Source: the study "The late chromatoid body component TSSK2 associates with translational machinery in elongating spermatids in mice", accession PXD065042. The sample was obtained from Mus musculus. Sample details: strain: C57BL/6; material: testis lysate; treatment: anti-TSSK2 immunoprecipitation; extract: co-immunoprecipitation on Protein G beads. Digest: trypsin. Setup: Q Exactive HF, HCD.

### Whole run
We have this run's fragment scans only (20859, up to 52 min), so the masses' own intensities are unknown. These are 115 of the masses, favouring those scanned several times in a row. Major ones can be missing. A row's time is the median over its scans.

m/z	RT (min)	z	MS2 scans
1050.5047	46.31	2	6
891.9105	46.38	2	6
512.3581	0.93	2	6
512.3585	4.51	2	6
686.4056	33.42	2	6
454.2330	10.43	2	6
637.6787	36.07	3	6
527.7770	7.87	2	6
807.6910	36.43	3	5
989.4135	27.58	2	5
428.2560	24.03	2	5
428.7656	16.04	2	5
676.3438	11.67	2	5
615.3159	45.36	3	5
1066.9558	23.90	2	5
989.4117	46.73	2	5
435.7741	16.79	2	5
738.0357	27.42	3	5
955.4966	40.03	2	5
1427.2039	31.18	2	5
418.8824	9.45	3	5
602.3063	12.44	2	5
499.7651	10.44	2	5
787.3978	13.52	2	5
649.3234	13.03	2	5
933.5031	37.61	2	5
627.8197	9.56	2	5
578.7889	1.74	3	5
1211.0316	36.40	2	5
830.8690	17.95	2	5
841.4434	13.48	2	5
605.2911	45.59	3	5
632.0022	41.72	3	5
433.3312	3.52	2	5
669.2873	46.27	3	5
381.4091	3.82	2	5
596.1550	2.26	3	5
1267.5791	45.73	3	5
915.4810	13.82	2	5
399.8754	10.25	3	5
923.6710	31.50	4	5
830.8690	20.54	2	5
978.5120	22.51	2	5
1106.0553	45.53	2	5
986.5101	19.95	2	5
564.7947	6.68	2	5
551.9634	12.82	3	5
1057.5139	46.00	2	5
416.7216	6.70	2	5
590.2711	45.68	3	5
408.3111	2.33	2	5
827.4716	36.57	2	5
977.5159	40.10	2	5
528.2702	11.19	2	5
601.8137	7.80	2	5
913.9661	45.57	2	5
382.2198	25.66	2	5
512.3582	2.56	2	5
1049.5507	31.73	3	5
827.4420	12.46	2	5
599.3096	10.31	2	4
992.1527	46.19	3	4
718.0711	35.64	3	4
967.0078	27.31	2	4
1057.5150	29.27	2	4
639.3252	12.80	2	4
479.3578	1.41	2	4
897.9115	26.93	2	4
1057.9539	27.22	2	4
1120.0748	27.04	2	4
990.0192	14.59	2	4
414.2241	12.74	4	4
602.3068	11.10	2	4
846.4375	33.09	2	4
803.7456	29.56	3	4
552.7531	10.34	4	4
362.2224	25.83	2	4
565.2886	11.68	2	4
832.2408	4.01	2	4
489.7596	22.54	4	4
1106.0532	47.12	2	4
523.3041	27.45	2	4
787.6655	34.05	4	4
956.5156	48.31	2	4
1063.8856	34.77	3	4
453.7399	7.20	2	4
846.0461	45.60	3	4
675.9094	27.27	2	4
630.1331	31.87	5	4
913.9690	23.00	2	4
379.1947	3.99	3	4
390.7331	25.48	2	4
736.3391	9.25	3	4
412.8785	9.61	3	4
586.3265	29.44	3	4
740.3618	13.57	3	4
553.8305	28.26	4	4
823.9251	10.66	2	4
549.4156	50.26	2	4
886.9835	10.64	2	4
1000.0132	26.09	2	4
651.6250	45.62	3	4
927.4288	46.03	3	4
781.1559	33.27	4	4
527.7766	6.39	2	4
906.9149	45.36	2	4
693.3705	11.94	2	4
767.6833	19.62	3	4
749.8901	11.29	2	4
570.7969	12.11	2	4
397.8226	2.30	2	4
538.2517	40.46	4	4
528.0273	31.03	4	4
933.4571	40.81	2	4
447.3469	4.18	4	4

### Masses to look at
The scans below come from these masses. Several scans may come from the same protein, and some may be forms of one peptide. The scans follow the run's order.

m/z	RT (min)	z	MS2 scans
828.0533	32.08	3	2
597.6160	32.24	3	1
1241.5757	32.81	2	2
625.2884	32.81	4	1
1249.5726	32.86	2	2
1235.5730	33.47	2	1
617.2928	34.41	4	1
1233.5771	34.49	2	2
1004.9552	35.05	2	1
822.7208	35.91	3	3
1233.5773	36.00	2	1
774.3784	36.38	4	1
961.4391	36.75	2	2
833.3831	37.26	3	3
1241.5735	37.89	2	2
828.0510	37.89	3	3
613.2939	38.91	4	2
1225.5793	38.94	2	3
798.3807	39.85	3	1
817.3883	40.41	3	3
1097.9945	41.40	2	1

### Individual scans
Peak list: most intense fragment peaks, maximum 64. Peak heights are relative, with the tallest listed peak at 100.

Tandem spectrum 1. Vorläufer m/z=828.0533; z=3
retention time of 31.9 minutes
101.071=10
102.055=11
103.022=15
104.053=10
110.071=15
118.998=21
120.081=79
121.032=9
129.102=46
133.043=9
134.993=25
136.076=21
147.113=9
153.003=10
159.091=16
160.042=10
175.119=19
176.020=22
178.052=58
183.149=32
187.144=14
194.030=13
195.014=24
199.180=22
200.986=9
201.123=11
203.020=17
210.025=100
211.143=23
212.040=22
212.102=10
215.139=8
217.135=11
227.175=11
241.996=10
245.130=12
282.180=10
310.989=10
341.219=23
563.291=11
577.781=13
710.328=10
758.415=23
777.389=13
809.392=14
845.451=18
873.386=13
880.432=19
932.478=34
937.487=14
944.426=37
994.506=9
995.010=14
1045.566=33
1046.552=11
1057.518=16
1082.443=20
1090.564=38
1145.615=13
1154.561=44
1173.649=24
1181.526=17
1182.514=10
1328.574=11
Assignments: 102.055: Imm-E | 104.053: Imm-M | 120.081: Imm-F | 133.043: Imm-C(cam) | 136.076: Imm-Y | 159.091: Imm-W | 175.119: y1 | 201.123: b2 | 245.130: b4(2+) | 282.180: internal-PIA | 563.291: y4 | 577.781: y9(2+) | 710.328: y5 | 809.392: y6-64 | 873.386: y6 | 880.432: y7-64 | 944.426: y7 | 1057.518: y8 | 1082.443: b9 | 1090.564: y9-64 | 1154.561: y9 | 1181.526: b10 | 1328.574: b11
Interpretation: LSC(+57.02)KDFDSEVFPIAYM(+15.99)SW(+15.99)VR 70%

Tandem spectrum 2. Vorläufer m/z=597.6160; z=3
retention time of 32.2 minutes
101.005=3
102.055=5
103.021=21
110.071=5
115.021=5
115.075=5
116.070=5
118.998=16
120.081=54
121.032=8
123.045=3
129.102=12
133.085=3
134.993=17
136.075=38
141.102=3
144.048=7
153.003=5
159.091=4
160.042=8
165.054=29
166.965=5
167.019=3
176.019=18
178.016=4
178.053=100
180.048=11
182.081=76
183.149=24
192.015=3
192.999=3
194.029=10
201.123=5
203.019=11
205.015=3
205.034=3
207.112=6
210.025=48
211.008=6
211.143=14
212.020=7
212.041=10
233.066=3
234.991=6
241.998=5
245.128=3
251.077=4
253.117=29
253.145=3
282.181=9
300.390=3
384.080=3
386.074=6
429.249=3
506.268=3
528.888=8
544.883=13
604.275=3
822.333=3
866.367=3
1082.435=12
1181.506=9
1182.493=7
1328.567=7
Assignments: 102.055: Imm-E | 120.081: Imm-F | 136.075: Imm-Y | 182.081: y1 | 201.123: b2 | 245.128: b4(2+) | 253.117: y2 | 282.181: internal-PIA | 429.249: internal-FPIA | 604.275: b5 | 866.367: b7 | 1082.435: b9 | 1181.506: b10 | 1328.567: b11
Interpretation: LSC(+57.02)KDFDSEVFPIAY 99%

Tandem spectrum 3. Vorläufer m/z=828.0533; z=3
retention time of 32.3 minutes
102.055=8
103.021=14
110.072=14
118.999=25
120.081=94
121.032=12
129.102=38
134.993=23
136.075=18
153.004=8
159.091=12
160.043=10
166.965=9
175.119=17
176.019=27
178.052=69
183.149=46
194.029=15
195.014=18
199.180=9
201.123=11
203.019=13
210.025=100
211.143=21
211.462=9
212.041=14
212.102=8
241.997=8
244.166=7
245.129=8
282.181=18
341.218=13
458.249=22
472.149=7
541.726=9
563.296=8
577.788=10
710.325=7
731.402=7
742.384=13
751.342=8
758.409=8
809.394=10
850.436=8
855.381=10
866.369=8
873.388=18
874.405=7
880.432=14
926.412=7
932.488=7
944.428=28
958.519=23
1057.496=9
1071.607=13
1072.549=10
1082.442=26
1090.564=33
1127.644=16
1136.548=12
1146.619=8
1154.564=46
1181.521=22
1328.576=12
Relative to scan 2, the neutral mass is about 691.31 Da heavier. Recurring here: that scan's b2, b4(2+), b7, b9, b10 and b11. Moved by the same mass: scan 2's y1 to 873.388 (y6 here), y2 to 944.428 (y7 here).
Assignments: 102.055: Imm-E | 120.081: Imm-F | 136.075: Imm-Y | 159.091: Imm-W | 175.119: y1 | 201.123: b2 | 245.129: b4(2+) | 282.181: internal-PIA | 458.249: y3-18 | 541.726: b9(2+) | 563.296: y4 | 577.788: y9(2+) | 710.325: y5 | 751.342: b6 | 809.394: y6-64 | 855.381: y6-18 | 866.369: b7 | 873.388: y6 | 880.432: y7-64 | 926.412: y7-18 | 944.428: y7 | 1057.496: y8 | 1082.442: b9 | 1090.564: y9-64 | 1136.548: y9-18 | 1154.564: y9 | 1181.521: b10 | 1328.576: b11
Interpretation: LSC(+57.02)KDFDSEVFPIAYM(+15.99)SW(+15.99)VR 70%

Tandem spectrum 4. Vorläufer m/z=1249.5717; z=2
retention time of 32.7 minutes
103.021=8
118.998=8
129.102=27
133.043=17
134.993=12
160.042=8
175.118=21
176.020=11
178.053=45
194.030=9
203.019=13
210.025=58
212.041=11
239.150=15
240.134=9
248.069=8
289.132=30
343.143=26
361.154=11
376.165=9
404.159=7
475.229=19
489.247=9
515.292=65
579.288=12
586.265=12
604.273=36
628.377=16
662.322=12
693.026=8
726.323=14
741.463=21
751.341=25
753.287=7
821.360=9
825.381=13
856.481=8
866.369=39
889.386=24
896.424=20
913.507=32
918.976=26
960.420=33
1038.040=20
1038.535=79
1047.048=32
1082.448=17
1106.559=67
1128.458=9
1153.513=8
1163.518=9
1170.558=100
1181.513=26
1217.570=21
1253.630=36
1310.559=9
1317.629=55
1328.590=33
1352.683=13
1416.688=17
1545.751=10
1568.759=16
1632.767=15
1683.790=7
Compared with scan 2, the neutral mass is about 707.30 Da heavier. Recurring here: that scan's b5, b7, b9, b10 and b11. Moved by the same mass: that scan's y1 to 889.386 (y6 here), y2 to 960.420 (y7 here).
Assignments: 133.043: Imm-C(cam) | 175.118: y1 | 248.069: internal-SC(+57.02) | 289.132: internal-C(+57.02)K | 343.143: b3-18 | 361.154: b3 | 376.165: internal-SC(+57.02)K | 404.159: internal-C(+57.02)KD | 475.229: y3-17 | 489.247: b4 | 579.288: y4 | 586.265: b5-18 | 604.273: b5 | 662.322: y5-64 | 726.323: y5 | 751.341: b6 | 866.369: b7 | 889.386: y6 | 896.424: y7-64 | 960.420: y7 | 1082.448: b9 | 1106.559: y9-64 | 1153.513: a10 | 1170.558: y9 | 1181.513: b10 | 1217.570: parent-64(2+) | 1253.630: y10-64 | 1310.559: b11-18 | 1317.629: y10 | 1328.590: b11 | 1416.688: y11 | 1545.751: y12 | 1632.767: y13 | 1683.790: y14-64
Interpretation: LSC(+57.02)KDFDSEVFPIAYM(+15.99)SW(+31.99)VR 85%

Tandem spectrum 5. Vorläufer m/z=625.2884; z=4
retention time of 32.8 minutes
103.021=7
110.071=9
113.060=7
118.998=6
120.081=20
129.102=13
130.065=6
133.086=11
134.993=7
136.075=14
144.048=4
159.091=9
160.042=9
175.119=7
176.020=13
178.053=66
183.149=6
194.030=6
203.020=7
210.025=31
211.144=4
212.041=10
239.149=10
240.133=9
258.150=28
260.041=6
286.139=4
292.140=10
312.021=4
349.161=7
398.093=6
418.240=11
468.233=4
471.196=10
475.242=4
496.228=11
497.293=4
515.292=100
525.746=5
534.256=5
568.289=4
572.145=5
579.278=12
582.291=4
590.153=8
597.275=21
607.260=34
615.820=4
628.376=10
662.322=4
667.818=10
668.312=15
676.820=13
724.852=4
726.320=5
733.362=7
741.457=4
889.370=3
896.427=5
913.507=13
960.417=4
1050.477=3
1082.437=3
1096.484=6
Assignments: 120.081: Imm-F | 136.075: Imm-Y | 159.091: Imm-W | 175.119: y1 | 579.278: y4 | 662.322: y5-64 | 726.320: y5 | 889.370: y6 | 960.417: y7 | 1082.437: b9
Interpretation: LSC(+57.02)KDFDSEVFPIAYM(+15.99)SW(+31.99)VR 40%

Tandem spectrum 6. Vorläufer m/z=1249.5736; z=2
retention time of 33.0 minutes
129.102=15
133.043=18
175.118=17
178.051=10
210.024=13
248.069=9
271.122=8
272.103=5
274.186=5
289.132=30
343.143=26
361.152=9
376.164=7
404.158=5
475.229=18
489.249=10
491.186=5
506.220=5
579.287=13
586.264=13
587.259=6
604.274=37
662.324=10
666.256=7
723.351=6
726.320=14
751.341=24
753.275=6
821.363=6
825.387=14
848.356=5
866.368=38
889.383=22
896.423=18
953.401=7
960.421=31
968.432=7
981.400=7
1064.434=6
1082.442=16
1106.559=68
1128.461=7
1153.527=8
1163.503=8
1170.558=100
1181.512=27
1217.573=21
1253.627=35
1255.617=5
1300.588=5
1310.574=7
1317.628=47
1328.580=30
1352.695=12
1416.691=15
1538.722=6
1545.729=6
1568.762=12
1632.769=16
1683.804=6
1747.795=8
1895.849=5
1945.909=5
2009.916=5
The same precursor as scan 4 and at about the same time. The peaks in common include that scan's y5, y6, y7, y9, y10, y11, y12 and y13.
Assignments: 133.043: Imm-C(cam) | 175.118: y1 | 248.069: internal-SC(+57.02) | 274.186: y2 | 289.132: internal-C(+57.02)K | 343.143: b3-18 | 361.152: b3 | 376.164: internal-SC(+57.02)K | 404.158: internal-C(+57.02)KD | 475.229: y3-17 | 489.249: b4 | 506.220: internal-KDFD | 579.287: y4 | 586.264: b5-18 | 604.274: b5 | 662.324: y5-64 | 723.351: a6 | 726.320: y5 | 751.341: b6 | 825.387: y6-64 | 848.356: b7-18 | 866.368: b7 | 889.383: y6 | 896.423: y7-64 | 953.401: b8 | 960.421: y7 | 1064.434: b9-18 | 1082.442: b9 | 1106.559: y9-64 | 1153.527: y9-17 | 1163.503: b10-18 | 1170.558: y9 | 1181.512: b10 | 1217.573: parent-64(2+) | 1253.627: y10-64 | 1300.588: y10-17 | 1310.574: b11-18 | 1317.628: y10 | 1328.580: b11 | 1352.695: y11-64 | 1416.691: y11 | 1538.722: b13 | 1545.729: y12 | 1568.762: y13-64 | 1632.769: y13 | 1683.804: y14-64 | 1747.795: y14
Interpretation: LSC(+57.02)KDFDSEVFPIAYM(+15.99)SW(+31.99)VR 90%

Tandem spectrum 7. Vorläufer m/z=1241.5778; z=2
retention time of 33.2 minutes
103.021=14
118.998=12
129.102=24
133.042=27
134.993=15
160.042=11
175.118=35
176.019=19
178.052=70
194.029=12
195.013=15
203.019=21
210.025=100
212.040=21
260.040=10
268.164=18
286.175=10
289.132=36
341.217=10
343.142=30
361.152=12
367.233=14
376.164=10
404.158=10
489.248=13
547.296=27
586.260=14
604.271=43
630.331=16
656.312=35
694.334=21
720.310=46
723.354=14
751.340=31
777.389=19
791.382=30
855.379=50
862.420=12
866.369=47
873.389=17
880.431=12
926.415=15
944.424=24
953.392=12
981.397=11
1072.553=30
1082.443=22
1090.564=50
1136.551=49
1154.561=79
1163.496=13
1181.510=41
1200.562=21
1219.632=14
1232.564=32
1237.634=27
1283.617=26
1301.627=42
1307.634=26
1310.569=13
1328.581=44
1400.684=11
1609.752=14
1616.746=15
Relative to scan 4, the neutral mass is about 15.99 Da lighter. Shared peaks include that scan's b4, b5, b6, b7, b9, b10, b11 and y1. Moved by the same mass: scan 4's y6 to 873.389, y7 to 944.424, y9 to 1154.561, y10 to 1301.627, y11 to 1400.684.
Assignments: 133.042: Imm-C(cam) | 175.118: y1 | 289.132: internal-C(+57.02)K | 343.142: b3-18 | 361.152: b3 | 376.164: internal-SC(+57.02)K | 404.158: internal-C(+57.02)KD | 489.248: b4 | 547.296: y4 | 586.260: b5-18 | 604.271: b5 | 751.340: b6 | 855.379: y6-18 | 866.369: b7 | 873.389: y6 | 926.415: y7-18 | 944.424: y7 | 953.392: b8 | 1082.443: b9 | 1136.551: y9-18 | 1154.561: y9 | 1163.496: b10-18 | 1181.510: b10 | 1232.564: parent-18(2+) | 1283.617: y10-18 | 1301.627: y10 | 1310.569: b11-18 | 1328.581: b11 | 1400.684: y11 | 1609.752: b14
Interpretation: LSC(+57.02)KDFDSEVFPIAYM(+31.99)SWVR 80%; else LSC(+57.02)KDFDSEVFPIAYMSW(+31.99)VR 5%
The peaks do not settle the modification site.

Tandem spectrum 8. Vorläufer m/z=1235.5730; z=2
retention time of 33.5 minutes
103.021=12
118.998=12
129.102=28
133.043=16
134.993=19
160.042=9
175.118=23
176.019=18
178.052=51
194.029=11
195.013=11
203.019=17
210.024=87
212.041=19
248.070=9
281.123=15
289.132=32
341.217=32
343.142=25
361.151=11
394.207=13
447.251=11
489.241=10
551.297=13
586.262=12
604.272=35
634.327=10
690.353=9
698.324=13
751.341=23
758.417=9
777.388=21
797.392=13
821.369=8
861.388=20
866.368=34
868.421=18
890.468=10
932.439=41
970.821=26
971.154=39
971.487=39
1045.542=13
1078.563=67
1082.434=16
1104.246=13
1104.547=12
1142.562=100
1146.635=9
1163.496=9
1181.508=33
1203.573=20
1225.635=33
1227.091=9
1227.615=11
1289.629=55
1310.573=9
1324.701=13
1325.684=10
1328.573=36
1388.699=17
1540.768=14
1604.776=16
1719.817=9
Against scan 4, the neutral mass is about 28.00 Da lighter. Recurring here: scan 4's b4, b5, b6, b7, b9, b10, b11 and y1. Moved by the same mass: that scan's y4 to 551.297, y5 to 698.324, y6 to 861.388, y7 to 932.439, y9 to 1142.562.
Assignments: 133.043: Imm-C(cam) | 175.118: y1 | 343.142: b3-18 | 361.151: b3 | 489.241: b4 | 551.297: y4 | 586.262: b5-18 | 604.272: b5 | 634.327: y5-64 | 698.324: y5 | 751.341: b6 | 797.392: y6-64 | 861.388: y6 | 866.368: b7 | 868.421: y7-64 | 932.439: y7 | 1078.563: y9-64 | 1082.434: b9 | 1142.562: y9 | 1163.496: b10-18 | 1181.508: b10 | 1203.573: parent-64(2+) | 1225.635: y10-64 | 1289.629: y10 | 1310.573: b11-18 | 1324.701: y11-64 | 1328.573: b11 | 1388.699: y11 | 1540.768: y13-64 | 1604.776: y13 | 1719.817: y14
Interpretation: LSC(+57.02)KDFDSEVFPIAYM(+15.99)SW(+3.99)VR 85%

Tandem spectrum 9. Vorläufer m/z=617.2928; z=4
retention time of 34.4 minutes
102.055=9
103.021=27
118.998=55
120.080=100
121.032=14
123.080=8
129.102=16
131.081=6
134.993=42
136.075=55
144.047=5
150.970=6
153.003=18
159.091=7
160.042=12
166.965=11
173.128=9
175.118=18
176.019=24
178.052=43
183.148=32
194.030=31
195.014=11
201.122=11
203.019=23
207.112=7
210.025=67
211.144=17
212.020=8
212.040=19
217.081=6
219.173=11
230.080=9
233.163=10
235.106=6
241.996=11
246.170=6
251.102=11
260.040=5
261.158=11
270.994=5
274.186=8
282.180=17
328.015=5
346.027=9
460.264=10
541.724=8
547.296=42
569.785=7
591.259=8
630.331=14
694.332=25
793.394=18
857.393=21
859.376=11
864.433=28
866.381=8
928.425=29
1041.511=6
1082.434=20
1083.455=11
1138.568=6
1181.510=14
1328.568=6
Against scan 8, this peptide measures about 3.99 Da lighter. Recurring here: scan 8's b9, b10, b11 and y1. Moved by the same mass: scan 8's y4 to 547.296, y5 to 694.332, y6 to 857.393, y9 to 1138.568.
Assignments: 102.055: Imm-E | 120.080: Imm-F | 136.075: Imm-Y | 159.091: Imm-W | 173.128: a2 | 175.118: y1 | 201.122: b2 | 274.186: y2 | 282.180: internal-PIA | 460.264: y3 | 541.724: b9(2+) | 547.296: y4 | 569.785: y9(2+) | 591.259: b10(2+) | 630.331: y5-64 | 694.332: y5 | 793.394: y6-64 | 857.393: y6 | 864.433: y7-64 | 928.425: y7 | 1041.511: y8 | 1082.434: b9 | 1138.568: y9 | 1181.510: b10 | 1328.568: b11
Interpretation: LSC(+57.02)KDFDSEVFPIAYM(+15.99)SWVR 99%

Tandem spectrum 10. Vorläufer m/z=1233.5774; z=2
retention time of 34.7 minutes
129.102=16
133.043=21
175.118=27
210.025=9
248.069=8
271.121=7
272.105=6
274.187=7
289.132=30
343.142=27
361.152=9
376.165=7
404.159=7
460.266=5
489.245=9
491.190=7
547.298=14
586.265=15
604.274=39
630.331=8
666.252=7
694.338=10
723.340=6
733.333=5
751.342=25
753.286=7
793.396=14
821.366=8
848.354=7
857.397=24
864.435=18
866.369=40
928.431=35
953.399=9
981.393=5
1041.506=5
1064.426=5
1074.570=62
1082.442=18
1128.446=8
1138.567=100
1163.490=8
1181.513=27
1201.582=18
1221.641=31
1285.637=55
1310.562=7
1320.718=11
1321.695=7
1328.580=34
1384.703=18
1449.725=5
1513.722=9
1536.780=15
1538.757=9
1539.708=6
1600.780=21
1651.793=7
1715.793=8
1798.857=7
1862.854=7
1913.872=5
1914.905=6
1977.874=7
The same neutral mass as scan 9, in a different charge state and at about the same time. The peaks in common include scan 9's y2, y3, y4, y5, y6, y7, y8 and y9.
Assignments: 133.043: Imm-C(cam) | 175.118: y1 | 248.069: internal-SC(+57.02) | 274.187: y2 | 289.132: internal-C(+57.02)K | 343.142: b3-18 | 361.152: b3 | 376.165: internal-SC(+57.02)K | 404.159: internal-C(+57.02)KD | 460.266: y3 | 489.245: b4 | 491.190: internal-SC(+57.02)KD | 547.298: y4 | 586.265: b5-18 | 604.274: b5 | 630.331: y5-64 | 694.338: y5 | 733.333: b6-18 | 751.342: b6 | 793.396: y6-64 | 848.354: b7-18 | 857.397: y6 | 864.435: y7-64 | 866.369: b7 | 928.431: y7 | 953.399: b8 | 1041.506: y8 | 1064.426: b9-18 | 1074.570: y9-64 | 1082.442: b9 | 1138.567: y9 | 1163.490: b10-18 | 1181.513: b10 | 1221.641: y10-64 | 1285.637: y10 | 1310.562: b11-18 | 1328.580: b11 | 1384.703: y11 | 1536.780: y13-64 | 1600.780: y13 | 1715.793: y14 | 1862.854: y15
Interpretation: LSC(+57.02)KDFDSEVFPIAYM(+15.99)SWVR 99%

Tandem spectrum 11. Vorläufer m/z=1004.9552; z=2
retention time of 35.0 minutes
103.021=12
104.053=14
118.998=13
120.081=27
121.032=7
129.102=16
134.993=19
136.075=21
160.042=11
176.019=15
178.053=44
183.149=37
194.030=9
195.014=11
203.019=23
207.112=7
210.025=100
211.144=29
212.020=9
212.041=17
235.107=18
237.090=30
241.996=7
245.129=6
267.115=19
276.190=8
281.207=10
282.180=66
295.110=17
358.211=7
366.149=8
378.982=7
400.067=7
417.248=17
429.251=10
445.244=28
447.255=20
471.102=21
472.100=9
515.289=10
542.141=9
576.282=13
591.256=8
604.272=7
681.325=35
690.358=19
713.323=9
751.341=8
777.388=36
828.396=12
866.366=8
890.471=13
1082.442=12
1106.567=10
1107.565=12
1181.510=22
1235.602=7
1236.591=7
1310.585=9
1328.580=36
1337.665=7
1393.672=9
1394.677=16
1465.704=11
Relative to scan 2, the neutral mass is about 218.07 Da heavier. Shared peaks include scan 2's b5, b7, b9, b10 and b11.
Assignments: 104.053: Imm-M | 120.081: Imm-F | 136.075: Imm-Y | 237.090: y2 | 282.180: internal-PIA | 358.211: internal-FPI | 366.149: internal-AYM | 429.251: internal-FPIA | 445.244: internal-PIAY | 576.282: a5 | 591.256: b10(2+) | 604.272: b5 | 681.325: y6 | 713.323: b12(2+) | 751.341: b6 | 828.396: y7 | 866.366: b7 | 1082.442: b9 | 1181.510: b10 | 1328.580: b11
Interpretation: LSC(+57.02)KDFDSEVFPIAYMS 99%

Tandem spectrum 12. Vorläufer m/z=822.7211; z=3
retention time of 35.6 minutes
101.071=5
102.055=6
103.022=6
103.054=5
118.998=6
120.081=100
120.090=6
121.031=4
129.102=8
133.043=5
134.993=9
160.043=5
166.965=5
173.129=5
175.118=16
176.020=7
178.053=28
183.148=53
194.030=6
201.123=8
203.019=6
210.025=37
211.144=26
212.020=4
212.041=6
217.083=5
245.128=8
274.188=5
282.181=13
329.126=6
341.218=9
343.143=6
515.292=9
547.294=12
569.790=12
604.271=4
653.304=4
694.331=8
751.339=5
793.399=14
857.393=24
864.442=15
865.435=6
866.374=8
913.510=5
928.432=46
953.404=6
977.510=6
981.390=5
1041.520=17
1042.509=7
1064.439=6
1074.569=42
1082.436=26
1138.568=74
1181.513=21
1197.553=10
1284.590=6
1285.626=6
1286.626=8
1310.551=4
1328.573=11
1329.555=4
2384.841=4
The same neutral mass as scan 9, in a different charge state. Recurring here: scan 9's y2, y4, y5, y6, y7, y8, y9 and y9(2+).
Assignments: 102.055: Imm-E | 120.081: Imm-F | 133.043: Imm-C(cam) | 173.129: a2 | 175.118: y1 | 183.148: internal-PI-28 | 201.123: b2 | 211.144: internal-PI | 217.083: internal-SE | 245.128: b4(2+) | 274.188: y2 | 282.181: internal-PIA | 343.143: b3-18 | 547.294: y4 | 569.790: y9(2+) | 604.271: b5 | 694.331: y5 | 751.339: b6 | 793.399: y6-64 | 857.393: y6 | 866.374: b7 | 928.432: y7 | 953.404: b8 | 1041.520: y8 | 1064.439: b9-18 | 1074.569: y9-64 | 1082.436: b9 | 1138.568: y9 | 1181.513: b10 | 1285.626: y10 | 1286.626: y10 iso1 | 1310.551: b11-18 | 1328.573: b11
Interpretation: LSC(+57.02)KDFDSEVFPIAYM(+15.99)SWVR 99%

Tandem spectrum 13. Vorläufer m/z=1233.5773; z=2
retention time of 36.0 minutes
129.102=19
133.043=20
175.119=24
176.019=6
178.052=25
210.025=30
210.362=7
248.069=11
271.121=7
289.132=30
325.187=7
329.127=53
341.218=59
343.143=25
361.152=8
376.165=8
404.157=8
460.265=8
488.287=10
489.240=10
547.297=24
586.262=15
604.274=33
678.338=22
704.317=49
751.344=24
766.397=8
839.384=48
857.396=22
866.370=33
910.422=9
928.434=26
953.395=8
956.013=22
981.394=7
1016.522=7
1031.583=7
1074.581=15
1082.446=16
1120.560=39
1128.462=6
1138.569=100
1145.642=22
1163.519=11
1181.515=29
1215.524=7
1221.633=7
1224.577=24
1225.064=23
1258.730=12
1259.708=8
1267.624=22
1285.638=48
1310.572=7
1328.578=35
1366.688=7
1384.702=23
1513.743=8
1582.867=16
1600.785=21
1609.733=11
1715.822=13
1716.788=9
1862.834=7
The same precursor as scan 10. Recurring here: scan 10's y4, y6, y7, y9, y10, y11, y13 and y14.
Assignments: 133.043: Imm-C(cam) | 175.119: y1 | 248.069: internal-SC(+57.02) | 289.132: internal-C(+57.02)K | 343.143: b3-18 | 361.152: b3 | 376.165: internal-SC(+57.02)K | 404.157: internal-C(+57.02)KD | 460.265: y3 | 547.297: y4 | 586.262: b5-18 | 604.274: b5 | 704.317: b12-18(2+) | 751.344: b6 | 839.384: y6-18 | 857.396: y6 | 866.370: b7 | 910.422: y7-18 | 928.434: y7 | 953.395: b8 | 1082.446: b9 | 1120.560: y9-18 | 1138.569: y9 | 1181.515: b10 | 1221.633: y10-64 | 1224.577: parent-18(2+) | 1225.064: parent-17(2+) | 1267.624: y10-18 | 1285.638: y10 | 1310.572: b11-18 | 1328.578: b11 | 1366.688: y11-18 | 1384.702: y11 | 1513.743: y12 | 1600.785: y13 | 1715.822: y14
Interpretation: LSC(+57.02)KDFDSEVFPIAYM(+15.99)SWVR 99%

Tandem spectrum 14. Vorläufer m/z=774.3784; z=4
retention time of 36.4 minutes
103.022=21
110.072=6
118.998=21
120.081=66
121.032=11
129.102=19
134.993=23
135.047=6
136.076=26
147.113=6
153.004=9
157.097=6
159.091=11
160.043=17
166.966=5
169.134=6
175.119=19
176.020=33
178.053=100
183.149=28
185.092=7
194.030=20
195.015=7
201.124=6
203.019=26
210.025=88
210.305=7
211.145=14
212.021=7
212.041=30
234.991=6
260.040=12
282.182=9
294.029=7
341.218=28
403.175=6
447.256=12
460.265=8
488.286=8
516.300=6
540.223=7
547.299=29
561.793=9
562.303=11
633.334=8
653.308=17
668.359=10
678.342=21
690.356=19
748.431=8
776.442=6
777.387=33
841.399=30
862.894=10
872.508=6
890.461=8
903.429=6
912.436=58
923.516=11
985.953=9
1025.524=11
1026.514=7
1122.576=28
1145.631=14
Assignments: 120.081: Imm-F | 136.076: Imm-Y | 157.097: a2 | 159.091: Imm-W | 175.119: y1 | 185.092: b2 | 282.182: internal-PIA | 460.265: y3 | 547.299: y4 | 561.793: y9(2+) | 678.342: y5 | 841.399: y6 | 862.894: b16(2+) | 903.429: b17-18(2+) | 912.436: y7 | 985.953: b18(2+) | 1025.524: y8 | 1122.576: y9
Interpretation: SPGSSVKLSC(+57.02)KDFDSEVFPIAYMSWVR picked at isotope +2 90%

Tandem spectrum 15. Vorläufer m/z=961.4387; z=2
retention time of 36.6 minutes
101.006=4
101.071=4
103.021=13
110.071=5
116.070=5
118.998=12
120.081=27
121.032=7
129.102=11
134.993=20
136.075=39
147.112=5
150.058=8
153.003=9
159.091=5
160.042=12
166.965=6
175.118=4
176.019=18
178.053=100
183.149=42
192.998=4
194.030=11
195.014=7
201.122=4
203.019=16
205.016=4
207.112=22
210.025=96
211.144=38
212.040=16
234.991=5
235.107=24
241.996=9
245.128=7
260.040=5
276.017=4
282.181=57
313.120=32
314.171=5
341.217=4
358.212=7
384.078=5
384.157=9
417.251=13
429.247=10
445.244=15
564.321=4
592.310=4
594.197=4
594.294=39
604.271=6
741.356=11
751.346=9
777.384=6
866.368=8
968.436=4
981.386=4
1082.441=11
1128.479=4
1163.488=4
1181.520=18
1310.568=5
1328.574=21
Relative to scan 11, this peptide measures about 87.03 Da lighter. Recurring here: that scan's b5, b6, b7, b9, b10 and b11. Moved by the same mass: scan 11's y2 to 150.058 (y1 here), y6 to 594.294 (y5 here), y7 to 741.356 (y6 here).
Assignments: 120.081: Imm-F | 136.075: Imm-Y | 150.058: y1 | 201.122: b2 | 282.181: internal-PIA | 313.120: y2 | 358.212: internal-FPI | 384.157: y3 | 429.247: internal-FPIA | 445.244: internal-PIAY | 594.294: y5 | 604.271: b5 | 741.356: y6 | 751.346: b6 | 866.368: b7 | 1082.441: b9 | 1163.488: b10-18 | 1181.520: b10 | 1310.568: b11-18 | 1328.574: b11
Interpretation: LSC(+57.02)KDFDSEVFPIAYM 99%

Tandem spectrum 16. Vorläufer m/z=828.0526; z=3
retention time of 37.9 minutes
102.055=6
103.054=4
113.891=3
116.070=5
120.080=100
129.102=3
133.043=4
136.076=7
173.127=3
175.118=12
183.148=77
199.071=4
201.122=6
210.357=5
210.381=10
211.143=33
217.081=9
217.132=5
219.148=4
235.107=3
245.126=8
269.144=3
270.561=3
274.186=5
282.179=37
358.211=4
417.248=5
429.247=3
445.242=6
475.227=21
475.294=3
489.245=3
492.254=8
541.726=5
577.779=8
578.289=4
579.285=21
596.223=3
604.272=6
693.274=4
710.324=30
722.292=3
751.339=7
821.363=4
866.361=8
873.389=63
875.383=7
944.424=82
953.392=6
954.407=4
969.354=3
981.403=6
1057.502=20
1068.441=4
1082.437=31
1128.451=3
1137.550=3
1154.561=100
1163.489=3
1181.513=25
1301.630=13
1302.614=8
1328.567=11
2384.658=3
Compared with scan 4, the neutral mass is about 15.99 Da lighter. Shared peaks include that scan's b5, b6, b7, b9, b10, b11, y1 and y4. Shifted by that mass: that scan's y5 to 710.324, y6 to 873.389, y7 to 944.424, y9 to 1154.561, y10 to 1301.630.
Assignments: 102.055: Imm-E | 120.080: Imm-F | 133.043: Imm-C(cam) | 136.076: Imm-Y | 173.127: a2 | 175.118: y1 | 183.148: internal-PI-28 | 199.071: internal-SE-18 | 201.122: b2 | 211.143: internal-PI | 217.081: internal-SE | 235.107: internal-AY | 245.126: b4(2+) | 274.186: y2 | 282.179: internal-PIA | 358.211: internal-FPI | 429.247: internal-FPIA | 445.242: internal-PIAY | 475.227: y3-17 | 489.245: b4 | 492.254: y3 | 541.726: b9(2+) | 577.779: y9(2+) | 579.285: y4 | 604.272: b5 | 710.324: y5 | 751.339: b6 | 866.361: b7 | 873.389: y6 | 944.424: y7 | 953.392: b8 | 1057.502: y8 | 1082.437: b9 | 1154.561: y9 | 1163.489: b10-18 | 1181.513: b10 | 1301.630: y10 | 1328.567: b11
Interpretation: LSC(+57.02)KDFDSEVFPIAYMSW(+31.99)VR 90%

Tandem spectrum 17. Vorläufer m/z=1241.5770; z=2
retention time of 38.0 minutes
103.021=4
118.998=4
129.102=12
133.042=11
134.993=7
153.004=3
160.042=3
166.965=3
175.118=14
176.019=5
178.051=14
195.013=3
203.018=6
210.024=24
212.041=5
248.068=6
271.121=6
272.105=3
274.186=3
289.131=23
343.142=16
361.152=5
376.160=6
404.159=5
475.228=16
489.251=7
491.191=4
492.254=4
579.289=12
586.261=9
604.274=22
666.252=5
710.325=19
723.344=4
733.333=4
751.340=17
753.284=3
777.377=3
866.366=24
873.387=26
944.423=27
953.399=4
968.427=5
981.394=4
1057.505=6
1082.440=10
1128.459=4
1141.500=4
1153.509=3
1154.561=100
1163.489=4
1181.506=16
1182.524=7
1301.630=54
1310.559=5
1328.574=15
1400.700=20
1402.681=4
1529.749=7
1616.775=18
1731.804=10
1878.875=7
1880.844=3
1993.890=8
Same neutral mass as scan 16, in a different charge state and at about the same time. Recurring here: that scan's y3, y4, y5, y6, y7, y8, y9 and y10.
Assignments: 133.042: Imm-C(cam) | 175.118: y1 | 248.068: internal-SC(+57.02) | 274.186: y2 | 289.131: internal-C(+57.02)K | 343.142: b3-18 | 361.152: b3 | 404.159: internal-C(+57.02)KD | 475.228: y3-17 | 489.251: b4 | 491.191: internal-SC(+57.02)KD | 492.254: y3 | 579.289: y4 | 586.261: b5-18 | 604.274: b5 | 710.325: y5 | 723.344: a6 | 733.333: b6-18 | 751.340: b6 | 866.366: b7 | 873.387: y6 | 944.423: y7 | 953.399: b8 | 1057.505: y8 | 1082.440: b9 | 1141.500: y18(2+) | 1153.509: a10 | 1154.561: y9 | 1163.489: b10-18 | 1181.506: b10 | 1301.630: y10 | 1310.559: b11-18 | 1328.574: b11 | 1400.700: y11 | 1529.749: y12 | 1616.775: y13 | 1731.804: y14 | 1878.875: y15 | 1993.890: y16
Interpretation: LSC(+57.02)KDFDSEVFPIAYMSW(+31.99)VR 90%

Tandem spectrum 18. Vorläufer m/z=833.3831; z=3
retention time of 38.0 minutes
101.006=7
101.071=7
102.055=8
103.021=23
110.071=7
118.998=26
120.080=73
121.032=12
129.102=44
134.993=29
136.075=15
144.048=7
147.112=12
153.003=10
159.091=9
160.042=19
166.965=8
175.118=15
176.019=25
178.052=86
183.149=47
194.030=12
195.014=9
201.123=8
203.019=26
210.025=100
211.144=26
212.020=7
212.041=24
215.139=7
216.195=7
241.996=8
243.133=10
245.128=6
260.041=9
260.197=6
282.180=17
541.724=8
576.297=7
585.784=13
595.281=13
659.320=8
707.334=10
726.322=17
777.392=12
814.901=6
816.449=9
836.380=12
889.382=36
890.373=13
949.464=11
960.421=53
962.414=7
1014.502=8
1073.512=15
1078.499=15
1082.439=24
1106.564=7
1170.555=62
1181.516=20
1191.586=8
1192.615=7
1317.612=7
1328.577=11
Same neutral mass as scan 4, at another charge, but 5 min later. The peaks in common include scan 4's b10, b11, y1, y5, y6, y7, y9 and y10.
Assignments: 102.055: Imm-E | 120.080: Imm-F | 136.075: Imm-Y | 159.091: Imm-W | 175.118: y1 | 201.123: b2 | 245.128: b4(2+) | 282.180: internal-PIA | 541.724: b9(2+) | 585.784: y9(2+) | 659.320: y10(2+) | 726.322: y5 | 889.382: y6 | 960.421: y7 | 1073.512: y8 | 1082.439: b9 | 1106.564: y9-64 | 1170.555: y9 | 1181.516: b10 | 1317.612: y10 | 1328.577: b11
Interpretation: LSC(+57.02)KDFDSEVFPIAYM(+15.99)SW(+31.99)VR 85%

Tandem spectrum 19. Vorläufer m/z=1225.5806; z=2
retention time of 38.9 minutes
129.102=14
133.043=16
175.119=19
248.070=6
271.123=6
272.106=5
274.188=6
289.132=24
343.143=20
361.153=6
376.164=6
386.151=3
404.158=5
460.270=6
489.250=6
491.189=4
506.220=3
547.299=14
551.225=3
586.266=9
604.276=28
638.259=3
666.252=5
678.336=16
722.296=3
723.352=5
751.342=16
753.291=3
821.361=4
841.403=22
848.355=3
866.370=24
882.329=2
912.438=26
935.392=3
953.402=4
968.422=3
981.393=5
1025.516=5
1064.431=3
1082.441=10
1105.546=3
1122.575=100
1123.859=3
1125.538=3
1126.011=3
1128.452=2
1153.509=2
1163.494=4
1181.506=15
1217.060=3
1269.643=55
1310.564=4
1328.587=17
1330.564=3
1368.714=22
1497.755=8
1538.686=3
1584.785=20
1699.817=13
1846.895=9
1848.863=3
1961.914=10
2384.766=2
Relative to scan 13, the neutral mass is about 15.99 Da lighter. The peaks in common include that scan's b7, b8, b9, b10, b11, y1, y3 and y4. Moved by the same mass: that scan's y6 to 841.403, y7 to 912.438, y9 to 1122.575, y10 to 1269.643, y11 to 1368.714.
Assignments: 133.043: Imm-C(cam) | 175.119: y1 | 248.070: internal-SC(+57.02) | 274.188: y2 | 289.132: internal-C(+57.02)K | 343.143: b3-18 | 361.153: b3 | 376.164: internal-SC(+57.02)K | 404.158: internal-C(+57.02)KD | 460.270: y3 | 489.250: b4 | 491.189: internal-SC(+57.02)KD | 506.220: internal-KDFD | 547.299: y4 | 551.225: internal-C(+57.02)KDF | 586.266: b5-18 | 604.276: b5 | 678.336: y5 | 723.352: a6 | 751.342: b6 | 841.403: y6 | 848.355: b7-18 | 866.370: b7 | 912.438: y7 | 935.392: b8-18 | 953.402: b8 | 1025.516: y8 | 1064.431: b9-18 | 1082.441: b9 | 1105.546: y9-17 | 1122.575: y9 | 1163.494: b10-18 | 1181.506: b10 | 1217.060: parent-17(2+) | 1269.643: y10 | 1310.564: b11-18 | 1328.587: b11 | 1368.714: y11 | 1497.755: y12 | 1584.785: y13 | 1699.817: y14 | 1846.895: y15 | 1961.914: y16
Interpretation: LSC(+57.02)KDFDSEVFPIAYMSWVR 99%

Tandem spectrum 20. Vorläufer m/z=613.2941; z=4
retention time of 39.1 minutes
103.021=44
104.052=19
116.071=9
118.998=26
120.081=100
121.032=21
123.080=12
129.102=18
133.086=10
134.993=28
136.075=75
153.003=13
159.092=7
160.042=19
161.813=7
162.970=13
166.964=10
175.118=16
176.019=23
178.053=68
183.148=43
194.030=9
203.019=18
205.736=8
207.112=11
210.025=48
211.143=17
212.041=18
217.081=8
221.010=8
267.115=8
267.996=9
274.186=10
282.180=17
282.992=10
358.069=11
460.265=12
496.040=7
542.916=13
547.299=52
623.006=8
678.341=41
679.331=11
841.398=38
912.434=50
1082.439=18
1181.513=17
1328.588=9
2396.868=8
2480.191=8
The same neutral mass as scan 19, at another charge and at about the same time. Recurring here: scan 19's b11, y1, y2, y3, y4, y5, y6 and y7.
Assignments: 104.052: Imm-M | 120.081: Imm-F | 136.075: Imm-Y | 159.092: Imm-W | 175.118: y1 | 183.148: internal-PI-28 | 211.143: internal-PI | 217.081: internal-SE | 274.186: y2 | 282.180: internal-PIA | 460.265: y3 | 547.299: y4 | 678.341: y5 | 841.398: y6 | 912.434: y7 | 1082.439: b9 | 1181.513: b10 | 1328.588: b11
Interpretation: LSC(+57.02)KDFDSEVFPIAYMSWVR 99%

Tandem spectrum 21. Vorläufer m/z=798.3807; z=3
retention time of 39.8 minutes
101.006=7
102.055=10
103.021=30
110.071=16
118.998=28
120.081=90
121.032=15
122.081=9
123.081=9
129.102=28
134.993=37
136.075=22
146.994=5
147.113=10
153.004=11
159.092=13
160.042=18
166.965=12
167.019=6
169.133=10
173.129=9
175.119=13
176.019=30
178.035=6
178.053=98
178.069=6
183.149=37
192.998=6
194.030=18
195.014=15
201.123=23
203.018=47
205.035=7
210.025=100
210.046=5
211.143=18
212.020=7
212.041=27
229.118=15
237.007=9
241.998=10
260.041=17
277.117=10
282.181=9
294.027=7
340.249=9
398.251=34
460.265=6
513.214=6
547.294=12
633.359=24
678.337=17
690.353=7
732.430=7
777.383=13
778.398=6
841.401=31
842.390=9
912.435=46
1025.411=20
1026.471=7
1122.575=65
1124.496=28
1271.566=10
Compared with scan 19, this peptide measures about 57.03 Da lighter. Shared peaks include that scan's y1, y3, y4, y5, y6, y7 and y9. Shifted by that mass: scan 19's b9 to 1025.411, b10 to 1124.496, b11 to 1271.566.
Assignments: 102.055: Imm-E | 120.081: Imm-F | 136.075: Imm-Y | 159.092: Imm-W | 173.129: a2 | 175.119: y1 | 201.123: b2 | 282.181: internal-PIA | 460.265: y3 | 513.214: b9(2+) | 547.294: y4 | 678.337: y5 | 841.401: y6 | 912.435: y7 | 1025.411: b9 | 1122.575: y9 | 1124.496: b10 | 1271.566: b11
Interpretation: LSCKDFDSEVFPIAYMSWVR 99%

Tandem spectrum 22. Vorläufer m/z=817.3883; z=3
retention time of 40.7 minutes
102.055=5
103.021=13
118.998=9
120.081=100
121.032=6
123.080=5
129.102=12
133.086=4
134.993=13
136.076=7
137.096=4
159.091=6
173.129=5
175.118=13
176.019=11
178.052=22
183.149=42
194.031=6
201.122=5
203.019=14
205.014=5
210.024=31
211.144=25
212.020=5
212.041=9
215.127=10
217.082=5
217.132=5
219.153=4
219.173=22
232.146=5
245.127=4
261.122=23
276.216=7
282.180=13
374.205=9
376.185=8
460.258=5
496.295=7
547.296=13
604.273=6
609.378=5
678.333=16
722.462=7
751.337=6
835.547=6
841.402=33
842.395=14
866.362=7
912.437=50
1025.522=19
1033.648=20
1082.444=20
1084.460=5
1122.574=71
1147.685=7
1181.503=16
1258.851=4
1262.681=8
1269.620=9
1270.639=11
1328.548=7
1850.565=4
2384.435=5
Same neutral mass as scan 19, in a different charge state, but 2 min later. Shared peaks include that scan's y3, y4, y5, y6, y7, y8, y9 and y10.
Assignments: 102.055: Imm-E | 120.081: Imm-F | 136.076: Imm-Y | 159.091: Imm-W | 173.129: a2 | 175.118: y1 | 183.149: internal-PI-28 | 201.122: b2 | 211.144: internal-PI | 217.082: internal-SE | 245.127: b4(2+) | 282.180: internal-PIA | 376.185: internal-EVF | 460.258: y3 | 547.296: y4 | 604.273: b5 | 678.333: y5 | 751.337: b6 | 841.402: y6 | 866.362: b7 | 912.437: y7 | 1025.522: y8 | 1082.444: b9 | 1122.574: y9 | 1181.503: b10 | 1269.620: y10
Interpretation: LSC(+57.02)KDFDSEVFPIAYMSWVR 99%

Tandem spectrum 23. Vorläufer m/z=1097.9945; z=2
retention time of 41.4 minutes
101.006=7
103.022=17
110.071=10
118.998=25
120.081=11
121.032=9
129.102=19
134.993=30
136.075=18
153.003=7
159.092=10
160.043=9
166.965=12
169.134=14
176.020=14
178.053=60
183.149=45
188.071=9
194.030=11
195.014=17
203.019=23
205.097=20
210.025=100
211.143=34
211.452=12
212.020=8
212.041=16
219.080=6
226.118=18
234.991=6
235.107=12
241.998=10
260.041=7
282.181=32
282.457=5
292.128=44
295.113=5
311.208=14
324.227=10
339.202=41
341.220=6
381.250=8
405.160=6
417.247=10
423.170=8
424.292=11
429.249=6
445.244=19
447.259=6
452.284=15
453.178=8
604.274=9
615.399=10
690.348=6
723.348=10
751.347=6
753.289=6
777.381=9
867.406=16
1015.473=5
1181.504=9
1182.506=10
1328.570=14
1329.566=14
Relative to scan 11, the neutral mass is about 186.08 Da heavier. Shared peaks include that scan's b5, b6, b10 and b11. Shifted by that mass: that scan's y2 to 423.170 (y3 here), y6 to 867.406 (y7 here).
Assignments: 120.081: Imm-F | 136.075: Imm-Y | 159.092: Imm-W | 205.097: y1 | 292.128: y2 | 405.160: y3-18 | 423.170: y3 | 604.274: b5 | 723.348: a6 | 751.347: b6 | 867.406: y7 | 1181.504: b10 | 1182.506: b10 iso1 | 1328.570: b11 | 1329.566: b11 iso1
Interpretation: LSC(+57.02)KDFDSEVFPIAYMSW 90%

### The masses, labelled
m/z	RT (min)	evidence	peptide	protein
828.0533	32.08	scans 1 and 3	LSC(+57.02)KDFDSEVFPIAYM(+15.99)SW(+15.99)VR (uncertain)	Ighv15-2, if the peptide is right
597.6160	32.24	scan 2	LSC(+57.02)KDFDSEVFPIAY	Ighv15-2
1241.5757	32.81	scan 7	LSC(+57.02)KDFDSEVFPIAYM(+31.99)SWVR (site uncertain)	Ighv15-2
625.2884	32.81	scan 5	LSC(+57.02)KDFDSEVFPIAYM(+15.99)SW(+31.99)VR (only a guess)	Ighv15-2, if the peptide is right
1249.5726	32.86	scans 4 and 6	LSC(+57.02)KDFDSEVFPIAYM(+15.99)SW(+31.99)VR	Ighv15-2
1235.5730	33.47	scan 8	LSC(+57.02)KDFDSEVFPIAYM(+15.99)SW(+3.99)VR	Ighv15-2
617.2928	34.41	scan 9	LSC(+57.02)KDFDSEVFPIAYM(+15.99)SWVR	Ighv15-2
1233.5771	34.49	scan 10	LSC(+57.02)KDFDSEVFPIAYM(+15.99)SWVR	Ighv15-2
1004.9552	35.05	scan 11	LSC(+57.02)KDFDSEVFPIAYMS	Ighv15-2
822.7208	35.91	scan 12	LSC(+57.02)KDFDSEVFPIAYM(+15.99)SWVR	Ighv15-2
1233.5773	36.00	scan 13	LSC(+57.02)KDFDSEVFPIAYM(+15.99)SWVR	Ighv15-2
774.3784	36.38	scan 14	SPGSSVKLSC(+57.02)KDFDSEVFPIAYMSWVR picked at isotope +2	Ighv15-2
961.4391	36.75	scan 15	LSC(+57.02)KDFDSEVFPIAYM	Ighv15-2
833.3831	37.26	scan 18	LSC(+57.02)KDFDSEVFPIAYM(+15.99)SW(+31.99)VR	Ighv15-2
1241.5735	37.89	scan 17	LSC(+57.02)KDFDSEVFPIAYMSW(+31.99)VR	Ighv15-2
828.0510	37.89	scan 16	LSC(+57.02)KDFDSEVFPIAYMSW(+31.99)VR	Ighv15-2
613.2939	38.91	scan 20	LSC(+57.02)KDFDSEVFPIAYMSWVR	Ighv15-2
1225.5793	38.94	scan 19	LSC(+57.02)KDFDSEVFPIAYMSWVR	Ighv15-2
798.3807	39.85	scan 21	LSCKDFDSEVFPIAYMSWVR	Ighv15-2
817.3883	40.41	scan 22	LSC(+57.02)KDFDSEVFPIAYMSWVR	Ighv15-2
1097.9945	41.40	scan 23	LSC(+57.02)KDFDSEVFPIAYMSW	Ighv15-2

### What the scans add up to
- Scans 2, 4, 6, 7, 8, 9, 10, 11, 12, 13, 14, 15, 16, 17, 18, 19, 20, 21, 22 and 23: 6 peptides of Immunoglobulin heavy variable V15-2 (Ighv15-2, A0A0A6YX72). These scans cover residues 32-58 of its 118 residues. Scans 1, 3 and 5 may belong here too.